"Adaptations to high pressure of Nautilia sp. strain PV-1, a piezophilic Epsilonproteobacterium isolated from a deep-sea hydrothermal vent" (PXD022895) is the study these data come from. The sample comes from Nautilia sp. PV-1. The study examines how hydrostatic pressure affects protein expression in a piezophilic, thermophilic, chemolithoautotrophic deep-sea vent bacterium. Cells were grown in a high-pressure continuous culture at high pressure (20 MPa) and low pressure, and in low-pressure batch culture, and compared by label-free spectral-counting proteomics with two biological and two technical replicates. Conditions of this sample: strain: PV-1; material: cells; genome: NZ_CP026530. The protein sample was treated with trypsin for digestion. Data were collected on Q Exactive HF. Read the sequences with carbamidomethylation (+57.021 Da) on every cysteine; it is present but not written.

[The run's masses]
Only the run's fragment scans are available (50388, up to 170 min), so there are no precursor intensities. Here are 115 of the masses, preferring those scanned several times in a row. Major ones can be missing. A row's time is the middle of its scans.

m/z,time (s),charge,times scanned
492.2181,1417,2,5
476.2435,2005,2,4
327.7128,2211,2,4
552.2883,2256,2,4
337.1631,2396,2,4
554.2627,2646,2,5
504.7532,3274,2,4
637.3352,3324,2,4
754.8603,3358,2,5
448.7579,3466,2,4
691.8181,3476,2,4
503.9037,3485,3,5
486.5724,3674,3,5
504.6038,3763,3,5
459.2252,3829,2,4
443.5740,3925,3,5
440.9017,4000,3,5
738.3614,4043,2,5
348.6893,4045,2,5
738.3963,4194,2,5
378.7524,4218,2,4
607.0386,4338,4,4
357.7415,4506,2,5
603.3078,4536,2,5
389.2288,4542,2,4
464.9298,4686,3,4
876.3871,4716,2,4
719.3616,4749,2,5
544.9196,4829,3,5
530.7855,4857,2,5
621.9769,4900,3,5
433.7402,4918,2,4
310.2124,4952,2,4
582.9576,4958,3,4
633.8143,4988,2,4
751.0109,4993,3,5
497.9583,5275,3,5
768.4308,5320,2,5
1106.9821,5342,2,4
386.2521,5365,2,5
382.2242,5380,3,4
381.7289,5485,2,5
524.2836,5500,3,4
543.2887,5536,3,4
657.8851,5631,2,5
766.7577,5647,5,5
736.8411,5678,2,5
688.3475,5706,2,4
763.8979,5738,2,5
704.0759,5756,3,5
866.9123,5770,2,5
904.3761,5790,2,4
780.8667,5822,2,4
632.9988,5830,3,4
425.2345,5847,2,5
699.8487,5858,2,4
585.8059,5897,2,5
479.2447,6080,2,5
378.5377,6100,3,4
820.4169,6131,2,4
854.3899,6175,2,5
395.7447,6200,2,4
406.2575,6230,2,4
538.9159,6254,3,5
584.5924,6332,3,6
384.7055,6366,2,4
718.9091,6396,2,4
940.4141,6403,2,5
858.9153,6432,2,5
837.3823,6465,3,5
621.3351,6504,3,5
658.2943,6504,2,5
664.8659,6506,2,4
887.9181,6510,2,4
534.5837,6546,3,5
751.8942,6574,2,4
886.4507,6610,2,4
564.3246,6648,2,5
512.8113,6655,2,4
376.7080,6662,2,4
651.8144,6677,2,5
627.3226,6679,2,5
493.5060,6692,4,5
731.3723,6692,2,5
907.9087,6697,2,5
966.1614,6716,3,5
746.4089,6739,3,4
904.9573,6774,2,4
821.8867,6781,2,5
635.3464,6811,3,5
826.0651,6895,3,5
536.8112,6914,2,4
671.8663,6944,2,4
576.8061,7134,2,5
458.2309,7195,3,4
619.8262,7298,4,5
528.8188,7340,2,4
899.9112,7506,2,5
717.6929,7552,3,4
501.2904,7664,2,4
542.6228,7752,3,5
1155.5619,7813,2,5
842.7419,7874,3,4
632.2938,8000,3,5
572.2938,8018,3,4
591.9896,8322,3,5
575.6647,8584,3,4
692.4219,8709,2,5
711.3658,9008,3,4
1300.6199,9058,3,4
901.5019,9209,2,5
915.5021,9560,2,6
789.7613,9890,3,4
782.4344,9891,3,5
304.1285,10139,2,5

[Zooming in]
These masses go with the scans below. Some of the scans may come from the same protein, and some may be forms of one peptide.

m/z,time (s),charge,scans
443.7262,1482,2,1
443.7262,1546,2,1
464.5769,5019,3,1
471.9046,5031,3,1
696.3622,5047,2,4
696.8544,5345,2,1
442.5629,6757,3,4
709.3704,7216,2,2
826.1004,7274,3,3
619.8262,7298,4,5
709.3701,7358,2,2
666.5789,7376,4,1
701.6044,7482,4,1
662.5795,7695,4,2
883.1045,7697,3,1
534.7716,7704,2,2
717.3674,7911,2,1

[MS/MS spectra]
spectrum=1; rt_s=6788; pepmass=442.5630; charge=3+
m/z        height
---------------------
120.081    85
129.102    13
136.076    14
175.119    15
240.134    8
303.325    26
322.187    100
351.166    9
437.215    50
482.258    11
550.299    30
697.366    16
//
Marked peaks: 175.119 is y1, 322.187 is y2, 437.215 is y3, 550.299 is y4, 697.366 is y5, 240.134 is b2-H2O, 482.258 is b4-H2O, 120.081 is imm. F
Top candidate: EKEIEFIDFR
Probability: 99%
Not ruled out: none close
From: Glutamine synthetase (glnA, B9L8G1, Nautilia profundicola)

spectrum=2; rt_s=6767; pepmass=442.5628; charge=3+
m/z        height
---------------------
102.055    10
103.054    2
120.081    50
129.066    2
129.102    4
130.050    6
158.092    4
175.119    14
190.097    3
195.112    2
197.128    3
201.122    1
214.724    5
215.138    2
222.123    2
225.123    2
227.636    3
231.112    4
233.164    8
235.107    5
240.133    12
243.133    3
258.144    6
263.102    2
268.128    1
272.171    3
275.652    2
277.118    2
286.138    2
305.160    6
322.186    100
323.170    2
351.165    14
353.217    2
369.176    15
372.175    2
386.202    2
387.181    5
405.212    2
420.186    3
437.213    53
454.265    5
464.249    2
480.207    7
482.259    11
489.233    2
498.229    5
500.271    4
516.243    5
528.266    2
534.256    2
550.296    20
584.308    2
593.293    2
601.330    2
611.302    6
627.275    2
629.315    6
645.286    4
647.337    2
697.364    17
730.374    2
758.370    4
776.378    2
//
Same precursor as scan 1 and at about the same time. Shared peaks include that scan's y1, y2, y3, y4 and y5.
Marked peaks: 175.119 is y1, 322.186 is y2, 437.213 is y3, 550.296 is y4, 275.652 is y4++, 697.364 is y5, 258.144 is b2, 500.271 is b4, 629.315 is b5, 776.378 is b6, 158.092 is y1-NH3, 305.160 is y2-NH3, 420.186 is y3-NH3, 240.133 is b2-H2O, 369.176 is b3-H2O, 482.259 is b4-H2O, 611.302 is b5-H2O, 758.370 is b6-H2O, 102.055 is a1, 215.138 is internal-EI-CO, 225.123 is internal-EI-H2O, 235.107 is internal-DF-CO, 243.133 is internal-EI, 263.102 is internal-DF, 277.118 is internal-EF, 372.175 is internal-EIE, 120.081 is imm. F
Top candidate: EKEIEFIDFR
Probability: 99%
Not ruled out: none close
From: Glutamine synthetase (glnA, B9L8G1, Nautilia profundicola)

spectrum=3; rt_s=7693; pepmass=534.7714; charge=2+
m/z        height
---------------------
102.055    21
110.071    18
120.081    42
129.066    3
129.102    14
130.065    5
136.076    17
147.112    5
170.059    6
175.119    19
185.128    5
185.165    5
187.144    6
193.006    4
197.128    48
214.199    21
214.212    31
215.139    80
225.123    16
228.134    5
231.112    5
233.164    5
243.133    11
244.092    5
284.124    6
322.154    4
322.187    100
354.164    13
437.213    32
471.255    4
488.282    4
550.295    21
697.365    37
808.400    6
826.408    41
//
Relative to scan 2, this peptide measures about 257.14 Da lighter. Shared peaks include that scan's y1, y2, y3, y4 and y5. Moved by the same mass: that scan's b4 to 243.133 (b2 here).
Marked peaks: 175.119 is y1, 322.187 is y2, 437.213 is y3, 550.295 is y4, 697.365 is y5, 826.408 is y6, 243.133 is b2, 808.400 is y6-H2O, 225.123 is b2-H2O, 354.164 is b3-H2O, 102.055 is a1, 215.139 is a2, 120.081 is imm. F
Top candidate: EIEFIDFR
Probability: 99%
Not ruled out: none close
From: Glutamine synthetase (glnA, B9L8G1, Nautilia profundicola)

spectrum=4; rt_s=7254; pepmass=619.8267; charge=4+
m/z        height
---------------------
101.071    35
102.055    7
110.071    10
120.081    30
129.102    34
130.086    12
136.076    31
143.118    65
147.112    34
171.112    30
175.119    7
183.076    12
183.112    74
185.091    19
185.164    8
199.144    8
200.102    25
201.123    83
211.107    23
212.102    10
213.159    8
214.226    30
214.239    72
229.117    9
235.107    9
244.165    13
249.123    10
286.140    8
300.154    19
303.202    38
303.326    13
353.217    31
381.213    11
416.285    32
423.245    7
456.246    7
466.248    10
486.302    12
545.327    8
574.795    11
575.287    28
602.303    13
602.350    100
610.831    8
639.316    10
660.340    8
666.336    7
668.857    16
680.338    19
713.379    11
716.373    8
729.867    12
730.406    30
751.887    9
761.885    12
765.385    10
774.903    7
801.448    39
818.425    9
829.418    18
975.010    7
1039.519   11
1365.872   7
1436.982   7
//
Marked peaks: 147.112 is y1, 303.202 is y3, 416.285 is y4, 545.327 is y5, 602.350 is y6, 730.406 is y7, 801.448 is y8, 751.887 is y14++, 975.010 is y18++, 229.117 is b2, 286.140 is b3, 129.102 is y1-H2O, 130.086 is y1-NH3, 713.379 is y7-NH3, 456.246 is y9-H2O++, 211.107 is b2-H2O, 381.213 is b4-H2O, 680.338 is b12-H2O++, 729.867 is b13-H2O++, 765.385 is b14-H2O++, 829.418 is b15-H2O++, 102.055 is a1, 201.123 is a2, 143.118 is internal-GL-CO, 171.112 is internal-GL, 199.144 is internal-VV, 200.102 is internal-AQ, 249.123 is internal-TF, 300.154 is internal-GLE, 101.071 is imm. Q, 110.071 is imm. H, 120.081 is imm. F
Top candidate: EVGLETFVVHHEVAQAQGEIGVK
Probability: 99%
Not ruled out: none close
From: Glutamine synthetase (glnA, B9L8G1, Nautilia profundicola)

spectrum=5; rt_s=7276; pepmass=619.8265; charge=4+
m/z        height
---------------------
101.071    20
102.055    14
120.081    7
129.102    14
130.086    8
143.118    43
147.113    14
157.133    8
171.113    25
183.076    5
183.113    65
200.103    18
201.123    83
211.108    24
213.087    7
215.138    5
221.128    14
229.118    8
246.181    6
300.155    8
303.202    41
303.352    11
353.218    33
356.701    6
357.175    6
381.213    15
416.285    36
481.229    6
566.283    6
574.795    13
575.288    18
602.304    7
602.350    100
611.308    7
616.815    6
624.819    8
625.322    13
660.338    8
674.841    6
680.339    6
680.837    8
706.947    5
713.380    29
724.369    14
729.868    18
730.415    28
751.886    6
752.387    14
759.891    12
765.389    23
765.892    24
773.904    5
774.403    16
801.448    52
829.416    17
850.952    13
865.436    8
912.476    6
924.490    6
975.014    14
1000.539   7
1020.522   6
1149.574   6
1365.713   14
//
Same precursor as scan 4 and at about the same time. Shared peaks include scan 4's y1, y3, y4, y6, y7, y8, y14++ and y18++.
Marked peaks: 147.113 is y1, 246.181 is y2, 303.202 is y3, 416.285 is y4, 602.350 is y6, 730.415 is y7, 801.448 is y8, 1000.539 is y10, 1365.713 is y13, 751.886 is y14++, 850.952 is y16++, 924.490 is y17++, 975.014 is y18++, 229.118 is b2, 624.819 is b11++, 774.403 is b14++, 129.102 is y1-H2O, 130.086 is y1-NH3, 713.380 is y7-NH3, 356.701 is y7-H2O++, 912.476 is y9-NH3, 674.841 is y13-NH3++, 211.108 is b2-H2O, 381.213 is b4-H2O, 611.308 is b6-H2O, 680.339 is b12-H2O++, 729.868 is b13-H2O++, 765.389 is b14-H2O++, 829.416 is b15-H2O++, 865.436 is b16-NH3++, 102.055 is a1, 201.123 is a2, 143.118 is internal-GL-CO, 171.113 is internal-GL, 200.103 is internal-AQ, 300.155 is internal-GLE, 357.175 is internal-GEIG, 101.071 is imm. Q, 120.081 is imm. F, 680.837 is b12-H2O++ iso1, 765.892 is b14-H2O++ iso1
Top candidate: EVGLETFVVHHEVAQAQGEIGVK
Probability: 99%
Not ruled out: none close
From: Glutamine synthetase (glnA, B9L8G1, Nautilia profundicola)

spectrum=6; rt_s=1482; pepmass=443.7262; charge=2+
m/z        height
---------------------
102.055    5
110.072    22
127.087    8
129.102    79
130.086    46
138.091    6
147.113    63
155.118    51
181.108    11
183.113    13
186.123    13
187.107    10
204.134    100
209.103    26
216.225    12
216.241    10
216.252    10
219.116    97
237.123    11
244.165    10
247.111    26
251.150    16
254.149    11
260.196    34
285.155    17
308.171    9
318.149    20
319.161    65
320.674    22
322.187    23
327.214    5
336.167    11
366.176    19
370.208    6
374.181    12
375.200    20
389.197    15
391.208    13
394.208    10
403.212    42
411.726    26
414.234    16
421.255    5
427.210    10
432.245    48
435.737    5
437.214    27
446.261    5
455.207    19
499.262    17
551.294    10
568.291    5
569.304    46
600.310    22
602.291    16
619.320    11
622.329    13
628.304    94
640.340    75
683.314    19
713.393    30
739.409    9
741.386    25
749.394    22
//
Marked peaks: 147.113 is y1, 204.134 is y2, 319.161 is y3, 432.245 is y4, 569.304 is y5, 285.155 is y5++, 640.340 is y6, 320.674 is y6++, 739.409 is y7, 370.208 is y7++, 247.111 is b2, 318.149 is b3, 455.207 is b4, 568.291 is b5, 683.314 is b6, 129.102 is y1-H2O, 130.086 is y1-NH3, 186.123 is y2-H2O, 187.107 is y2-NH3, 414.234 is y4-H2O, 183.113 is b2-CH4SO, 254.149 is b3-CH4SO, 391.208 is b4-CH4SO, 619.320 is b6-CH4SO, 219.116 is a2, 427.210 is a4, 411.726 is prec-CH4SO++, 181.108 is internal-AH-CO, 209.103 is internal-AH, 251.150 is internal-HL, 308.171 is internal-VAH, 322.187 is internal-AHL, 366.176 is internal-HLN[Deamidated], 421.255 is internal-VAHL, 437.214 is internal-AHLN[Deamidated], 110.072 is imm. H
Top candidate: M[Oxidation]VAHLN[Deamidated]GK
Probability: 99%
Not ruled out: none close
From: Glutamine synthetase (glnA, B9L8G1, Nautilia profundicola)

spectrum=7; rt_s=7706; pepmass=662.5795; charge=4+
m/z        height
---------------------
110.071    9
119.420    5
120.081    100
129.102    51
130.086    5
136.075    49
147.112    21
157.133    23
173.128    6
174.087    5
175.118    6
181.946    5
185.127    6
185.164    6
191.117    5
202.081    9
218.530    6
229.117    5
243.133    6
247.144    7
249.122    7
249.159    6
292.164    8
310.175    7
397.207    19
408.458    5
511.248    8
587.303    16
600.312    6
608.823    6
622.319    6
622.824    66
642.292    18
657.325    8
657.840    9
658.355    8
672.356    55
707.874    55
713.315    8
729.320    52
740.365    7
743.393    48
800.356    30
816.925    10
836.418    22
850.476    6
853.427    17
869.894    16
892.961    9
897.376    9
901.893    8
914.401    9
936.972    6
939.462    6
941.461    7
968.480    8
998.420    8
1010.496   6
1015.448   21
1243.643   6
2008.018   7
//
Marked peaks: 147.112 is y1, 310.175 is y2, 397.207 is y3, 511.248 is y4, 642.292 is y5, 729.320 is y6, 800.356 is y7, 914.401 is y8, 1015.448 is y9, 292.164 is b2, 850.476 is b8, 587.303 is b11++, 622.824 is b12++, 672.356 is b13++, 707.874 is b14++, 743.393 is b15++, 816.925 is b16++, 129.102 is y1-H2O, 130.086 is y1-NH3, 897.376 is y8-NH3, 998.420 is y9-NH3, 157.133 is internal-IA-CO, 174.087 is internal-NS-CO, 185.127 is internal-IA, 202.081 is internal-NS, 247.144 is internal-VF, 249.122 is internal-FT, 110.071 is imm. H, 120.081 is imm. F, 136.075 is imm. Y
Top candidate: KYIAGVFAHADAVAAFTNASMNSYK
Probability: 99%
Not ruled out: none close
From: Glutamine synthetase (glnA, B9L8G1, Nautilia profundicola)

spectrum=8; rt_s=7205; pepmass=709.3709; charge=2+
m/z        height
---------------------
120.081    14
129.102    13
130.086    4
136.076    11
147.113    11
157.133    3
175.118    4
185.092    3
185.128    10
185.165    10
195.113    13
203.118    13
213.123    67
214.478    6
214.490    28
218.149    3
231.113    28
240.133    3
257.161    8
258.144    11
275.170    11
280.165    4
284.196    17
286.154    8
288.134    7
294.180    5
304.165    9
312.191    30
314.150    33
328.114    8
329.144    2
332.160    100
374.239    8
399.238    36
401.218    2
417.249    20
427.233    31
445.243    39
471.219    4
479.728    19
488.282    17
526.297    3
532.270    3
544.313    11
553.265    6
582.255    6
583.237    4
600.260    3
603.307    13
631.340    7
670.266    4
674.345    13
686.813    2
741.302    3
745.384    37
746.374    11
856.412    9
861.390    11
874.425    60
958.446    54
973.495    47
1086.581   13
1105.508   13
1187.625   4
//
Marked peaks: 147.113 is y1, 275.170 is y2, 374.239 is y3, 488.282 is y4, 603.307 is y5, 674.345 is y6, 745.384 is y7, 874.425 is y8, 973.495 is y9, 1086.581 is y10, 1187.625 is y11, 231.113 is b2, 332.160 is b3, 445.243 is b4, 544.313 is b5, 129.102 is y1-H2O, 130.086 is y1-NH3, 257.161 is y2-H2O, 258.144 is y2-NH3, 856.412 is y8-H2O, 314.150 is b3-H2O, 427.233 is b4-H2O, 526.297 is b5-H2O, 203.118 is a2, 304.165 is a3, 417.249 is a4, 329.144 is internal-DNV, 120.081 is imm. F
Top candidate: [Delta:H(2)C(2)]-FGTLVEAADNVQK
Probability: 85%
Not ruled out: none close
From: Glutamine synthetase (glnA, B9L8G1, Nautilia profundicola)

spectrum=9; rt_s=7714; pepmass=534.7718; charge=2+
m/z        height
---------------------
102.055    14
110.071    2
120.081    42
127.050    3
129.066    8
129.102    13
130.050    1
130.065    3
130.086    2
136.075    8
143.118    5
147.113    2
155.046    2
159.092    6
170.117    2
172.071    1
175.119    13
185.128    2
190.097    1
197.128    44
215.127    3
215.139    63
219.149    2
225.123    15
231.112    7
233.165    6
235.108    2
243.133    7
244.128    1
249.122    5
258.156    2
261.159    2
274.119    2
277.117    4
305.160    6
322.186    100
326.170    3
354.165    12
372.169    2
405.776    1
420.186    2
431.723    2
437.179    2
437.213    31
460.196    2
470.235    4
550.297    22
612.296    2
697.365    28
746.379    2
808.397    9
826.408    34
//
Same precursor as scan 3 and at about the same time. Recurring here: scan 3's b2, y1, y2, y3, y4, y5 and y6.
Marked peaks: 175.119 is y1, 322.186 is y2, 437.213 is y3, 550.297 is y4, 697.365 is y5, 826.408 is y6, 243.133 is b2, 305.160 is y2-NH3, 420.186 is y3-NH3, 808.397 is y6-H2O, 225.123 is b2-H2O, 354.165 is b3-H2O, 102.055 is a1, 215.139 is a2, 233.165 is internal-FI-CO, 249.122 is internal-EF-CO, 261.159 is internal-FI, 277.117 is internal-EF, 120.081 is imm. F
Top candidate: EIEFIDFR
Probability: 99%
Not ruled out: none close
From: Glutamine synthetase (glnA, B9L8G1, Nautilia profundicola)

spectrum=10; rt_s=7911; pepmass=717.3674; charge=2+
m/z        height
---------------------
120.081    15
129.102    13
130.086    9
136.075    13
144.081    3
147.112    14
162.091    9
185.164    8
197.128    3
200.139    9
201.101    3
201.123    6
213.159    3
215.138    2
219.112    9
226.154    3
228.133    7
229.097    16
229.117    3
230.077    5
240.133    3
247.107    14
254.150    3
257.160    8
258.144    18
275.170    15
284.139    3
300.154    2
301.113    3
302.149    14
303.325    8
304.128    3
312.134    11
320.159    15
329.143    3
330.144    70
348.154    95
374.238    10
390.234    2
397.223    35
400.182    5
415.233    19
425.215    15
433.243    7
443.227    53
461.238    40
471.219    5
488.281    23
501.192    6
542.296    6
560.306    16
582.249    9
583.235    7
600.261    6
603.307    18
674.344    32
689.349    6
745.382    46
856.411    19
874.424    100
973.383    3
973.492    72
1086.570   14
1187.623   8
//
Relative to scan 8, the neutral mass is about 15.99 Da heavier. Shared peaks include scan 8's y4, y5, y6, y7, y8, y9, y10 and y11. Moved by the same mass: that scan's b2 to 247.107, b3 to 348.154, b4 to 461.238, b5 to 560.306.
Marked peaks: 147.112 is y1, 275.170 is y2, 374.238 is y3, 488.281 is y4, 603.307 is y5, 674.344 is y6, 745.382 is y7, 874.424 is y8, 973.492 is y9, 1086.570 is y10, 1187.623 is y11, 247.107 is b2, 348.154 is b3, 461.238 is b4, 560.306 is b5, 689.349 is b6, 129.102 is y1-H2O, 130.086 is y1-NH3, 257.160 is y2-H2O, 258.144 is y2-NH3, 856.411 is y8-H2O, 229.097 is b2-H2O, 330.144 is b3-H2O, 443.227 is b4-H2O, 542.296 is b5-H2O, 162.091 is a1, 219.112 is a2, 320.159 is a3, 433.243 is a4, 185.164 is internal-LV-CO, 197.128 is internal-TL-H2O, 200.139 is internal-VQ-CO, 201.123 is internal-VE-CO, 213.159 is internal-LV, 215.138 is internal-TL, 228.133 is internal-VQ, 229.117 is internal-VE, 230.077 is internal-DN, 300.154 is internal-VEA, 301.113 is internal-ADN, 329.143 is internal-DNV, 400.182 is internal-ADNV, 120.081 is imm. F
Top candidate: [Acetyl]-FGTLVEAADNVQK
Probability: 90%
Not ruled out: none close
From: Glutamine synthetase (glnA, B9L8G1, Nautilia profundicola)

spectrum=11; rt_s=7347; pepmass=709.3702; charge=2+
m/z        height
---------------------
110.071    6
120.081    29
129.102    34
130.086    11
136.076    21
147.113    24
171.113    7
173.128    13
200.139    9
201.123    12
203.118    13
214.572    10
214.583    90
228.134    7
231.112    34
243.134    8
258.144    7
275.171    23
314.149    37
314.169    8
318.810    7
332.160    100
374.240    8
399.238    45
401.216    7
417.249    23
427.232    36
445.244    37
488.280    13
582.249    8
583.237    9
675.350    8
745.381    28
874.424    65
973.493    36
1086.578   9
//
Same precursor as scan 8, but 2 min later. Recurring here: that scan's y1, y2, y3, y4, y7, y8, y9 and y10.
Marked peaks: 147.113 is y1, 275.171 is y2, 374.240 is y3, 488.280 is y4, 745.381 is y7, 874.424 is y8, 973.493 is y9, 1086.578 is y10, 231.112 is b2, 332.160 is b3, 445.244 is b4, 129.102 is y1-H2O, 130.086 is y1-NH3, 258.144 is y2-NH3, 314.149 is b3-H2O, 427.232 is b4-H2O, 203.118 is a2, 417.249 is a4, 200.139 is internal-VQ-CO, 228.134 is internal-VQ, 120.081 is imm. F
Top candidate: [Delta:H(2)C(2)]-FGTLVEAADNVQK
Probability: 90%
Not ruled out: none close
From: Glutamine synthetase (glnA, B9L8G1, Nautilia profundicola)

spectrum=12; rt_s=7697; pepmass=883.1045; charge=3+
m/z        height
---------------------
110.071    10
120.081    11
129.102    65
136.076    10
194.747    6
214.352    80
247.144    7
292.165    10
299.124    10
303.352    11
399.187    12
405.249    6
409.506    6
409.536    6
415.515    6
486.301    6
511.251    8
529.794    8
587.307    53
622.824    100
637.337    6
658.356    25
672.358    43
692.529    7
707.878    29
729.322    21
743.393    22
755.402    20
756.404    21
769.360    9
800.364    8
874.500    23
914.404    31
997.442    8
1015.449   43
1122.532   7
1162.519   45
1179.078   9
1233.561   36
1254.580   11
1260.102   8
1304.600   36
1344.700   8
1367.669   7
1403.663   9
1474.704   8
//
The same neutral mass as scan 7, at another charge and at about the same time. Shared peaks include scan 7's b13++, b14++, b15++, y4, y6, y7, y8 and y9.
Marked peaks: 511.251 is y4, 729.322 is y6, 800.364 is y7, 914.404 is y8, 1015.449 is y9, 1162.519 is y10, 1233.561 is y11, 1304.600 is y12, 1403.663 is y13, 1474.704 is y14, 1260.102 is y24++, 292.165 is b2, 405.249 is b3, 529.794 is b10++, 587.307 is b11++, 622.824 is b12++, 672.358 is b13++, 707.878 is b14++, 743.393 is b15++, 129.102 is y1-H2O, 997.442 is y9-H2O, 247.144 is internal-VF, 110.071 is imm. H, 120.081 is imm. F, 136.076 is imm. Y
Top candidate: KYIAGVFAHADAVAAFTNASMNSYK
Probability: 99%
Not ruled out: none close
From: Glutamine synthetase (glnA, B9L8G1, Nautilia profundicola)

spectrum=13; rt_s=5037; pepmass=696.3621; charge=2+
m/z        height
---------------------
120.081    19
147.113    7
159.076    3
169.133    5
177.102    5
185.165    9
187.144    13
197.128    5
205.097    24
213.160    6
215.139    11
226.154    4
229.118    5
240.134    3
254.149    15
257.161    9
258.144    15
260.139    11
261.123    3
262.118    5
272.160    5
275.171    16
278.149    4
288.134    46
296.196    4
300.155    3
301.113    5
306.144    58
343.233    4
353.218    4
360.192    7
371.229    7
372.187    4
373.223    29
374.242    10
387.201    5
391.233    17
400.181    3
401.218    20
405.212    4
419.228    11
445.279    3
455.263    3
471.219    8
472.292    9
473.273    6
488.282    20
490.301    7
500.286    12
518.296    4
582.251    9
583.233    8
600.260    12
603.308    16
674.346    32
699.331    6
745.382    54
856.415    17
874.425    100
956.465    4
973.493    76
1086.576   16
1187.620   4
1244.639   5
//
Against scan 11, the neutral mass is about 26.02 Da lighter. Recurring here: that scan's y1, y2, y3, y4, y7, y8, y9 and y10. Moved by the same mass: that scan's b2 to 205.097, b3 to 306.144, b4 to 419.228.
Marked peaks: 147.113 is y1, 275.171 is y2, 374.242 is y3, 488.282 is y4, 603.308 is y5, 674.346 is y6, 745.382 is y7, 874.425 is y8, 973.493 is y9, 1086.576 is y10, 1187.620 is y11, 1244.639 is y12, 205.097 is b2, 306.144 is b3, 419.228 is b4, 518.296 is b5, 257.161 is y2-H2O, 258.144 is y2-NH3, 856.415 is y8-H2O, 956.465 is y9-NH3, 288.134 is b3-H2O, 401.218 is b4-H2O, 500.286 is b5-H2O, 177.102 is a2, 278.149 is a3, 391.233 is a4, 490.301 is a5, 159.076 is internal-GT, 185.165 is internal-LV-CO, 187.144 is internal-TL-CO, 197.128 is internal-TL-H2O, 213.160 is internal-LV, 215.139 is internal-TL, 229.118 is internal-VE, 254.149 is internal-GTL-H2O, 272.160 is internal-GTL, 300.155 is internal-VEA, 301.113 is internal-ADN, 371.229 is internal-GTLV, 400.181 is internal-ADNV, 120.081 is imm. F
Top candidate: FGTLVEAADNVQK
Probability: 99%
Not ruled out: none close
From: Glutamine synthetase (glnA, B9L8G1, Nautilia profundicola)

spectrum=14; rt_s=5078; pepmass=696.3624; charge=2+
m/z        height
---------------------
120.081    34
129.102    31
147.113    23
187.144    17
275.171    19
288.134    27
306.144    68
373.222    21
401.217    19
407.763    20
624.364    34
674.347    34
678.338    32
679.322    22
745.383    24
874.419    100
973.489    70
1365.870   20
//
Same precursor as scan 13. Shared peaks include scan 13's b3, y1, y2, y6, y7, y8 and y9.
Marked peaks: 147.113 is y1, 275.171 is y2, 674.347 is y6, 745.383 is y7, 874.419 is y8, 973.489 is y9, 306.144 is b3, 129.102 is y1-H2O, 288.134 is b3-H2O, 401.217 is b4-H2O, 120.081 is imm. F
Top candidate: FGTLVEAADNVQK
Probability: 99%
Not ruled out: none close
From: Glutamine synthetase (glnA, B9L8G1, Nautilia profundicola)

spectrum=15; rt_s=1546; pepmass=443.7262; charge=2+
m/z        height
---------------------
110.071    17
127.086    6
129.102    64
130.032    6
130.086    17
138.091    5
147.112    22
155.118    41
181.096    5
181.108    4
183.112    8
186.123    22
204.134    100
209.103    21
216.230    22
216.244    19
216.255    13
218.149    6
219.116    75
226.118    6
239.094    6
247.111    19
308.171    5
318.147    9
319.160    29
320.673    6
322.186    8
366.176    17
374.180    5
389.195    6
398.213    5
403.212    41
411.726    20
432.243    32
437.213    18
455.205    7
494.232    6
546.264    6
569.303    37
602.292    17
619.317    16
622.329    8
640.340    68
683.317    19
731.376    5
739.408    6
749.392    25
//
Same precursor as scan 6. The peaks in common include that scan's y1, y2, y3, y4, y5, y6, y6++ and y7.
Marked peaks: 147.112 is y1, 204.134 is y2, 319.160 is y3, 432.243 is y4, 569.303 is y5, 640.340 is y6, 320.673 is y6++, 739.408 is y7, 247.111 is b2, 318.147 is b3, 455.205 is b4, 683.317 is b6, 129.102 is y1-H2O, 130.086 is y1-NH3, 186.123 is y2-H2O, 183.112 is b2-CH4SO, 619.317 is b6-CH4SO, 219.116 is a2, 411.726 is prec-CH4SO++, 181.108 is internal-AH-CO, 209.103 is internal-AH, 308.171 is internal-VAH, 322.186 is internal-AHL, 366.176 is internal-HLN[Deamidated], 437.213 is internal-AHLN[Deamidated], 110.071 is imm. H
Top candidate: M[Oxidation]VAHLN[Deamidated]GK
Probability: 99%
Not ruled out: none close
From: Glutamine synthetase (glnA, B9L8G1, Nautilia profundicola)

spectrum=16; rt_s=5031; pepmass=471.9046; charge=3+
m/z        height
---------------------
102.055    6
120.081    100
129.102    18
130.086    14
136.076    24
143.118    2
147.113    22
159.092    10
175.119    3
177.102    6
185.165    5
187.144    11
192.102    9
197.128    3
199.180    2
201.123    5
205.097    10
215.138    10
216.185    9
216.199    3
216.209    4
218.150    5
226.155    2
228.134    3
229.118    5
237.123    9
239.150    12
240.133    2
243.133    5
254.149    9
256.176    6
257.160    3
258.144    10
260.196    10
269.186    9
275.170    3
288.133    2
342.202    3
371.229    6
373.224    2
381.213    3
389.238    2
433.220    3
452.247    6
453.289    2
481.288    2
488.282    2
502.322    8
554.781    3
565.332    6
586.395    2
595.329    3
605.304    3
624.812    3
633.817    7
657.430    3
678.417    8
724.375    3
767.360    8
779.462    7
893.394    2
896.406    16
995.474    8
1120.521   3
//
Against scan 14, the neutral mass is about 21.98 Da heavier. Shared peaks include scan 14's y1 and y2. Shifted by that mass: that scan's y7 to 767.360, y8 to 896.406, y9 to 995.474.
Marked peaks: 147.113 is y1, 275.170 is y2, 488.282 is y4, 767.360 is y7, 896.406 is y8, 995.474 is y9, 554.781 is y10++, 605.304 is y11++, 633.817 is y12++, 205.097 is b2, 129.102 is y1-H2O, 130.086 is y1-NH3, 257.160 is y2-H2O, 258.144 is y2-NH3, 624.812 is y12-H2O++, 288.133 is b3-H2O, 177.102 is a2, 187.144 is internal-TL-CO, 197.128 is internal-TL-H2O, 201.123 is internal-VE-CO, 215.138 is internal-TL, 228.134 is internal-VQ, 229.118 is internal-VE, 342.202 is internal-LVE, 371.229 is internal-GTLV, 102.055 is imm. E, 120.081 is imm. F
Top candidate: FGTLVEAADNVQK with a sodium ion in place of a proton (+21.982 Da) (unlocalised)
Probability: 90%
Not ruled out: none close
From: Glutamine synthetase (glnA, B9L8G1, Nautilia profundicola)

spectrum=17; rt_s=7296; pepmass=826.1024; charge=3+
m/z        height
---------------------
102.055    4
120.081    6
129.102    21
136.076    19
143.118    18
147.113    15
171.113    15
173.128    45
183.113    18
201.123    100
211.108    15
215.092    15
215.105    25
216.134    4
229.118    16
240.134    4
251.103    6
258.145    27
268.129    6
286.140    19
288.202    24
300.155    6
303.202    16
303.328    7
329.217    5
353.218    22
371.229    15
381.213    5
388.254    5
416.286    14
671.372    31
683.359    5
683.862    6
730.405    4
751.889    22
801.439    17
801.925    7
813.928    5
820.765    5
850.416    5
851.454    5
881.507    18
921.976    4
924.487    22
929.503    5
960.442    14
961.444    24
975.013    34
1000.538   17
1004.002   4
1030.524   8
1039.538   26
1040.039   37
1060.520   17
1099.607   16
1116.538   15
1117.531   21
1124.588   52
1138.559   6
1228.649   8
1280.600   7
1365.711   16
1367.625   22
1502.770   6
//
Same neutral mass as scan 4, at another charge. The peaks in common include that scan's b3, y1, y3, y4, y7, y8, y14++ and y18++.
Marked peaks: 147.113 is y1, 303.202 is y3, 416.286 is y4, 730.405 is y7, 801.439 is y8, 929.503 is y9, 1000.538 is y10, 1099.607 is y11, 1228.649 is y12, 1365.711 is y13, 683.359 is y13++, 1502.770 is y14, 751.889 is y14++, 924.487 is y17++, 975.013 is y18++, 1039.538 is y19++, 1124.588 is y21++, 229.118 is b2, 286.140 is b3, 129.102 is y1-H2O, 1030.524 is y19-H2O++, 211.108 is b2-H2O, 268.129 is b3-H2O, 381.213 is b4-H2O, 102.055 is a1, 201.123 is a2, 258.145 is a3, 143.118 is internal-GL-CO, 171.113 is internal-GL, 300.155 is internal-GLE, 120.081 is imm. F, 683.862 is y13++ iso1, 1040.039 is y19++ iso1
Top candidate: EVGLETFVVHHEVAQAQGEIGVK
Probability: 99%
Not ruled out: none close
From: Glutamine synthetase (glnA, B9L8G1, Nautilia profundicola)

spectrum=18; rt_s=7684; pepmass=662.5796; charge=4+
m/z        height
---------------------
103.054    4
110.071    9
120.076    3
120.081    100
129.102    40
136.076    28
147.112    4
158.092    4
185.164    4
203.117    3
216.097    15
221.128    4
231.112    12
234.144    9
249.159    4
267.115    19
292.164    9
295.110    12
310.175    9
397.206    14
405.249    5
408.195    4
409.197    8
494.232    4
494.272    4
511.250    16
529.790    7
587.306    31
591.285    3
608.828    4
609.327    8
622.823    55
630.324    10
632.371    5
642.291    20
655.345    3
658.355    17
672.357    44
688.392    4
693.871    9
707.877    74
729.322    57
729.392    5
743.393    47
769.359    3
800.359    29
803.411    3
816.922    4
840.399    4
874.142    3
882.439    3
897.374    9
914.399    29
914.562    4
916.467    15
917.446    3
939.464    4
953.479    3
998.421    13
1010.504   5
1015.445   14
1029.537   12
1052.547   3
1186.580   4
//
Same precursor as scan 7 and at about the same time. Shared peaks include scan 7's y2, y3, y4, y5, y6, y7, y8 and y9.
Marked peaks: 147.112 is y1, 310.175 is y2, 397.206 is y3, 511.250 is y4, 642.291 is y5, 729.322 is y6, 800.359 is y7, 914.399 is y8, 1015.445 is y9, 840.399 is y24+++, 292.164 is b2, 405.249 is b3, 632.371 is b6, 494.272 is b9++, 529.790 is b10++, 587.306 is b11++, 622.823 is b12++, 672.357 is b13++, 707.877 is b14++, 743.393 is b15++, 816.922 is b16++, 129.102 is y1-H2O, 897.374 is y8-NH3, 998.421 is y9-NH3, 216.097 is internal-TN, 110.071 is imm. H, 120.081 is imm. F, 136.076 is imm. Y
Top candidate: KYIAGVFAHADAVAAFTNASMNSYK
Probability: 99%
Not ruled out: none close
From: Glutamine synthetase (glnA, B9L8G1, Nautilia profundicola)

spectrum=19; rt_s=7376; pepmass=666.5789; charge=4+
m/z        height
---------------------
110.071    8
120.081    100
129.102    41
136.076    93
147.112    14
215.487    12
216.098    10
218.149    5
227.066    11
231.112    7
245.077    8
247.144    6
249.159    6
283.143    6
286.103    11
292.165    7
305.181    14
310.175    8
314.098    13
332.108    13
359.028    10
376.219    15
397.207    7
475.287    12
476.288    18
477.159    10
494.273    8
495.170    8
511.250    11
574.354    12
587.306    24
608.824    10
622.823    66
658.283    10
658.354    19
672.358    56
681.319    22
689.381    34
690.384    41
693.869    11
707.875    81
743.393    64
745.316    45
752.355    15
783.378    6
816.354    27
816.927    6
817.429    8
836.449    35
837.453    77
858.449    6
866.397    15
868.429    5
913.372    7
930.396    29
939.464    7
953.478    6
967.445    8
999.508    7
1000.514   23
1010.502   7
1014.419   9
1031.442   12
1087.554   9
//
Compared with scan 12, the neutral mass is about 15.99 Da heavier. The peaks in common include that scan's b2, b11++, b12++, b13++, b14++, b15++ and y4. Shifted by that mass: that scan's y6 to 745.316, y7 to 816.354, y8 to 930.396, y9 to 1031.442.
Marked peaks: 147.112 is y1, 310.175 is y2, 397.207 is y3, 511.250 is y4, 658.283 is y5, 745.316 is y6, 816.354 is y7, 930.396 is y8, 1031.442 is y9, 292.165 is b2, 476.288 is b4, 494.273 is b9++, 587.306 is b11++, 622.823 is b12++, 672.358 is b13++, 707.875 is b14++, 743.393 is b15++, 816.927 is b16++, 129.102 is y1-H2O, 681.319 is y6-CH4SO, 752.355 is y7-CH4SO, 866.397 is y8-CH4SO, 913.372 is y8-NH3, 967.445 is y9-CH4SO, 1014.419 is y9-NH3, 858.449 is b17-H2O++, 216.098 is internal-TN, 247.144 is internal-VF, 110.071 is imm. H, 120.081 is imm. F, 136.076 is imm. Y, 817.429 is b16++ iso1
Top candidate: KYIAGVFAHADAVAAFTNASM[Oxidation]NSYK
Probability: 99%
Not ruled out: none close
From: Glutamine synthetase (glnA, B9L8G1, Nautilia profundicola)

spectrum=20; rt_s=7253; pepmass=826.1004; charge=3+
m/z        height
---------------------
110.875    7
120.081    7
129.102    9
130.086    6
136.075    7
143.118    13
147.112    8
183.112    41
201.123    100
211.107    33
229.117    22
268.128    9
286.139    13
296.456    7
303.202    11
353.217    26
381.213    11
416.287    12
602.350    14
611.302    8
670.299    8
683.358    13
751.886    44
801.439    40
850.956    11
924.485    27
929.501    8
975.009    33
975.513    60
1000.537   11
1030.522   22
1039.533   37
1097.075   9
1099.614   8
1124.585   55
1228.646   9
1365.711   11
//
The same neutral mass as scan 4, at another charge and at about the same time. The peaks in common include that scan's b3, y1, y3, y4, y6, y8, y14++ and y18++.
Marked peaks: 147.112 is y1, 303.202 is y3, 416.287 is y4, 602.350 is y6, 801.439 is y8, 929.501 is y9, 1000.537 is y10, 1099.614 is y11, 1228.646 is y12, 1365.711 is y13, 683.358 is y13++, 751.886 is y14++, 850.956 is y16++, 924.485 is y17++, 975.009 is y18++, 1039.533 is y19++, 1124.585 is y21++, 229.117 is b2, 286.139 is b3, 129.102 is y1-H2O, 130.086 is y1-NH3, 1030.522 is y19-H2O++, 211.107 is b2-H2O, 268.128 is b3-H2O, 381.213 is b4-H2O, 611.302 is b6-H2O, 201.123 is a2, 120.081 is imm. F, 975.513 is y18++ iso1
Top candidate: EVGLETFVVHHEVAQAQGEIGVK
Probability: 99%
Not ruled out: none close
From: Glutamine synthetase (glnA, B9L8G1, Nautilia profundicola)

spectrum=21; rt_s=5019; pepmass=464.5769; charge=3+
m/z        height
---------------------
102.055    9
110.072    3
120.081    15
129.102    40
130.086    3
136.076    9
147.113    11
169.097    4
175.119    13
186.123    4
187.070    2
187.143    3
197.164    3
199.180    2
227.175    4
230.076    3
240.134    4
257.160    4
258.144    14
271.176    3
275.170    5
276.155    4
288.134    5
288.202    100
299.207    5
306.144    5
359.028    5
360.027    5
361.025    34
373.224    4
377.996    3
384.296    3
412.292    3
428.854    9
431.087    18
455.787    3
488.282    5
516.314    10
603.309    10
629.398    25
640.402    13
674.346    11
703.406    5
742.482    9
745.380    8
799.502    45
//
The same neutral mass as scan 13, in a different charge state and at about the same time. Recurring here: that scan's b3, y1, y2, y4, y5, y6 and y7.
Marked peaks: 147.113 is y1, 275.170 is y2, 488.282 is y4, 603.309 is y5, 674.346 is y6, 745.380 is y7, 306.144 is b3, 129.102 is y1-H2O, 130.086 is y1-NH3, 257.160 is y2-H2O, 258.144 is y2-NH3, 288.134 is b3-H2O, 102.055 is imm. E, 120.081 is imm. F
Top candidate: FGTLVEAADNVQK
Probability: 99%
Not ruled out: none close
From: Glutamine synthetase (glnA, B9L8G1, Nautilia profundicola)
Looks chimeric with: KGIIIDLR (2+), giving 175.119 is y1, 186.123 is b2, 288.202 is y2, 299.207 is b3, 412.292 is b4, 516.314 is y4, 629.398 is y5, 640.402 is b6, 742.482 is y6, 799.502 is y7

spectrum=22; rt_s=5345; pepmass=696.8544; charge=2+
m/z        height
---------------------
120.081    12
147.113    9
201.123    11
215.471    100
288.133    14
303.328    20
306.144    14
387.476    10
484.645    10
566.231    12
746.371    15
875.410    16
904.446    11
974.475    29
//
Compared with scan 14, the neutral mass is about 0.98 Da heavier. Shared peaks include scan 14's b3 and y1. Shifted by that mass: scan 14's y7 to 746.371, y8 to 875.410, y9 to 974.475.
Marked peaks: 147.113 is y1, 746.371 is y7, 875.410 is y8, 974.475 is y9, 306.144 is b3, 904.446 is b9, 288.133 is b3-H2O, 120.081 is imm. F
Top candidate: FGTLVEAADN[Deamidated]VQK
Probability: 75%
Not ruled out: FGTLVEAADNVQ[Deamidated]K, probability 20%
These differ only in where the modification sits.
From: Glutamine synthetase (glnA, B9L8G1, Nautilia profundicola)

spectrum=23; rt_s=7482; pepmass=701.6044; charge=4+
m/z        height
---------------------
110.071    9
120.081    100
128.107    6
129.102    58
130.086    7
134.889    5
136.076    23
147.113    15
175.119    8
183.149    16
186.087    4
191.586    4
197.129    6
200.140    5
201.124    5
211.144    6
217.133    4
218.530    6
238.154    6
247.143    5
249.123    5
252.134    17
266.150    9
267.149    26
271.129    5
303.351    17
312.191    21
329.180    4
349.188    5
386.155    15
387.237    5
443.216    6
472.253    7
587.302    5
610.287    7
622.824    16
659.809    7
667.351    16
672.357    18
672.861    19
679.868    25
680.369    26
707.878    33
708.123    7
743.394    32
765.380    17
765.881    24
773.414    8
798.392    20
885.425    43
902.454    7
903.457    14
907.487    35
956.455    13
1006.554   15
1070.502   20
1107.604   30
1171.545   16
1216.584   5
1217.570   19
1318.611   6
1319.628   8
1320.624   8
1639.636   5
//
Relative to scan 12, this peptide measures about 156.10 Da heavier. Recurring here: scan 12's b11++, b12++, b13++, b14++ and b15++. Shifted by that mass: that scan's y4 to 667.351 (y5 here), y6 to 885.425 (y7 here), y7 to 956.455 (y8 here), y8 to 1070.502 (y9 here), y9 to 1171.545 (y10 here).
Marked peaks: 175.119 is y1, 667.351 is y5, 798.392 is y6, 885.425 is y7, 443.216 is y7++, 956.455 is y8, 1070.502 is y9, 1171.545 is y10, 1318.611 is y11, 659.809 is y11++, 587.302 is b11++, 622.824 is b12++, 672.357 is b13++, 707.878 is b14++, 472.253 is b14+++, 743.394 is b15++, 387.237 is b3-H2O, 186.087 is internal-NA, 247.143 is internal-VF, 249.123 is internal-FT, 110.071 is imm. H, 120.081 is imm. F, 136.076 is imm. Y, 672.861 is b13++ iso1
Top candidate: KYIAGVFAHADAVAAFTNASMNSYKR
Probability: 90%
Not ruled out: none close
From: Glutamine synthetase (glnA, B9L8G1, Nautilia profundicola)

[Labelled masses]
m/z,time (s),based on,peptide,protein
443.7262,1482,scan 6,M[Oxidation]VAHLN[Deamidated]GK,glnA
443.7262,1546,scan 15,M[Oxidation]VAHLN[Deamidated]GK,glnA
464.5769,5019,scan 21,FGTLVEAADNVQK,glnA
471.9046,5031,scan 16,FGTLVEAADNVQK + a sodium ion in place of a proton (+21.982 Da) (site open),glnA
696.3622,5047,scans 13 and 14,FGTLVEAADNVQK,glnA
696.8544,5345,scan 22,FGTLVEAADN[Deamidated]VQK (site uncertain),glnA
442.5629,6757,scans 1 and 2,EKEIEFIDFR,glnA
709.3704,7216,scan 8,[Delta:H(2)C(2)]-FGTLVEAADNVQK,glnA
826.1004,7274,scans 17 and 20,EVGLETFVVHHEVAQAQGEIGVK,glnA
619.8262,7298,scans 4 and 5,EVGLETFVVHHEVAQAQGEIGVK,glnA
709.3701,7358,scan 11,[Delta:H(2)C(2)]-FGTLVEAADNVQK,glnA
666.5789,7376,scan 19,KYIAGVFAHADAVAAFTNASM[Oxidation]NSYK,glnA
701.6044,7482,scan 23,KYIAGVFAHADAVAAFTNASMNSYKR,glnA
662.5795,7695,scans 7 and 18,KYIAGVFAHADAVAAFTNASMNSYK,glnA
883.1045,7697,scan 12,KYIAGVFAHADAVAAFTNASMNSYK,glnA
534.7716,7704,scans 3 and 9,EIEFIDFR,glnA
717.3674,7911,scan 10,[Acetyl]-FGTLVEAADNVQK,glnA

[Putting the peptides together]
- Scans 1, 2, 3, 4, 5, 6, 7, 8, 9, 10, 11, 12, 13, 14, 15, 16, 17, 18, 19, 20, 21, 22 and 23: 7 peptides of Glutamine synthetase (glnA, B9L8G1, Nautilia profundicola). These scans cover residues 12-21, 204-239, 246-253 and 299-324 of its 480 residues.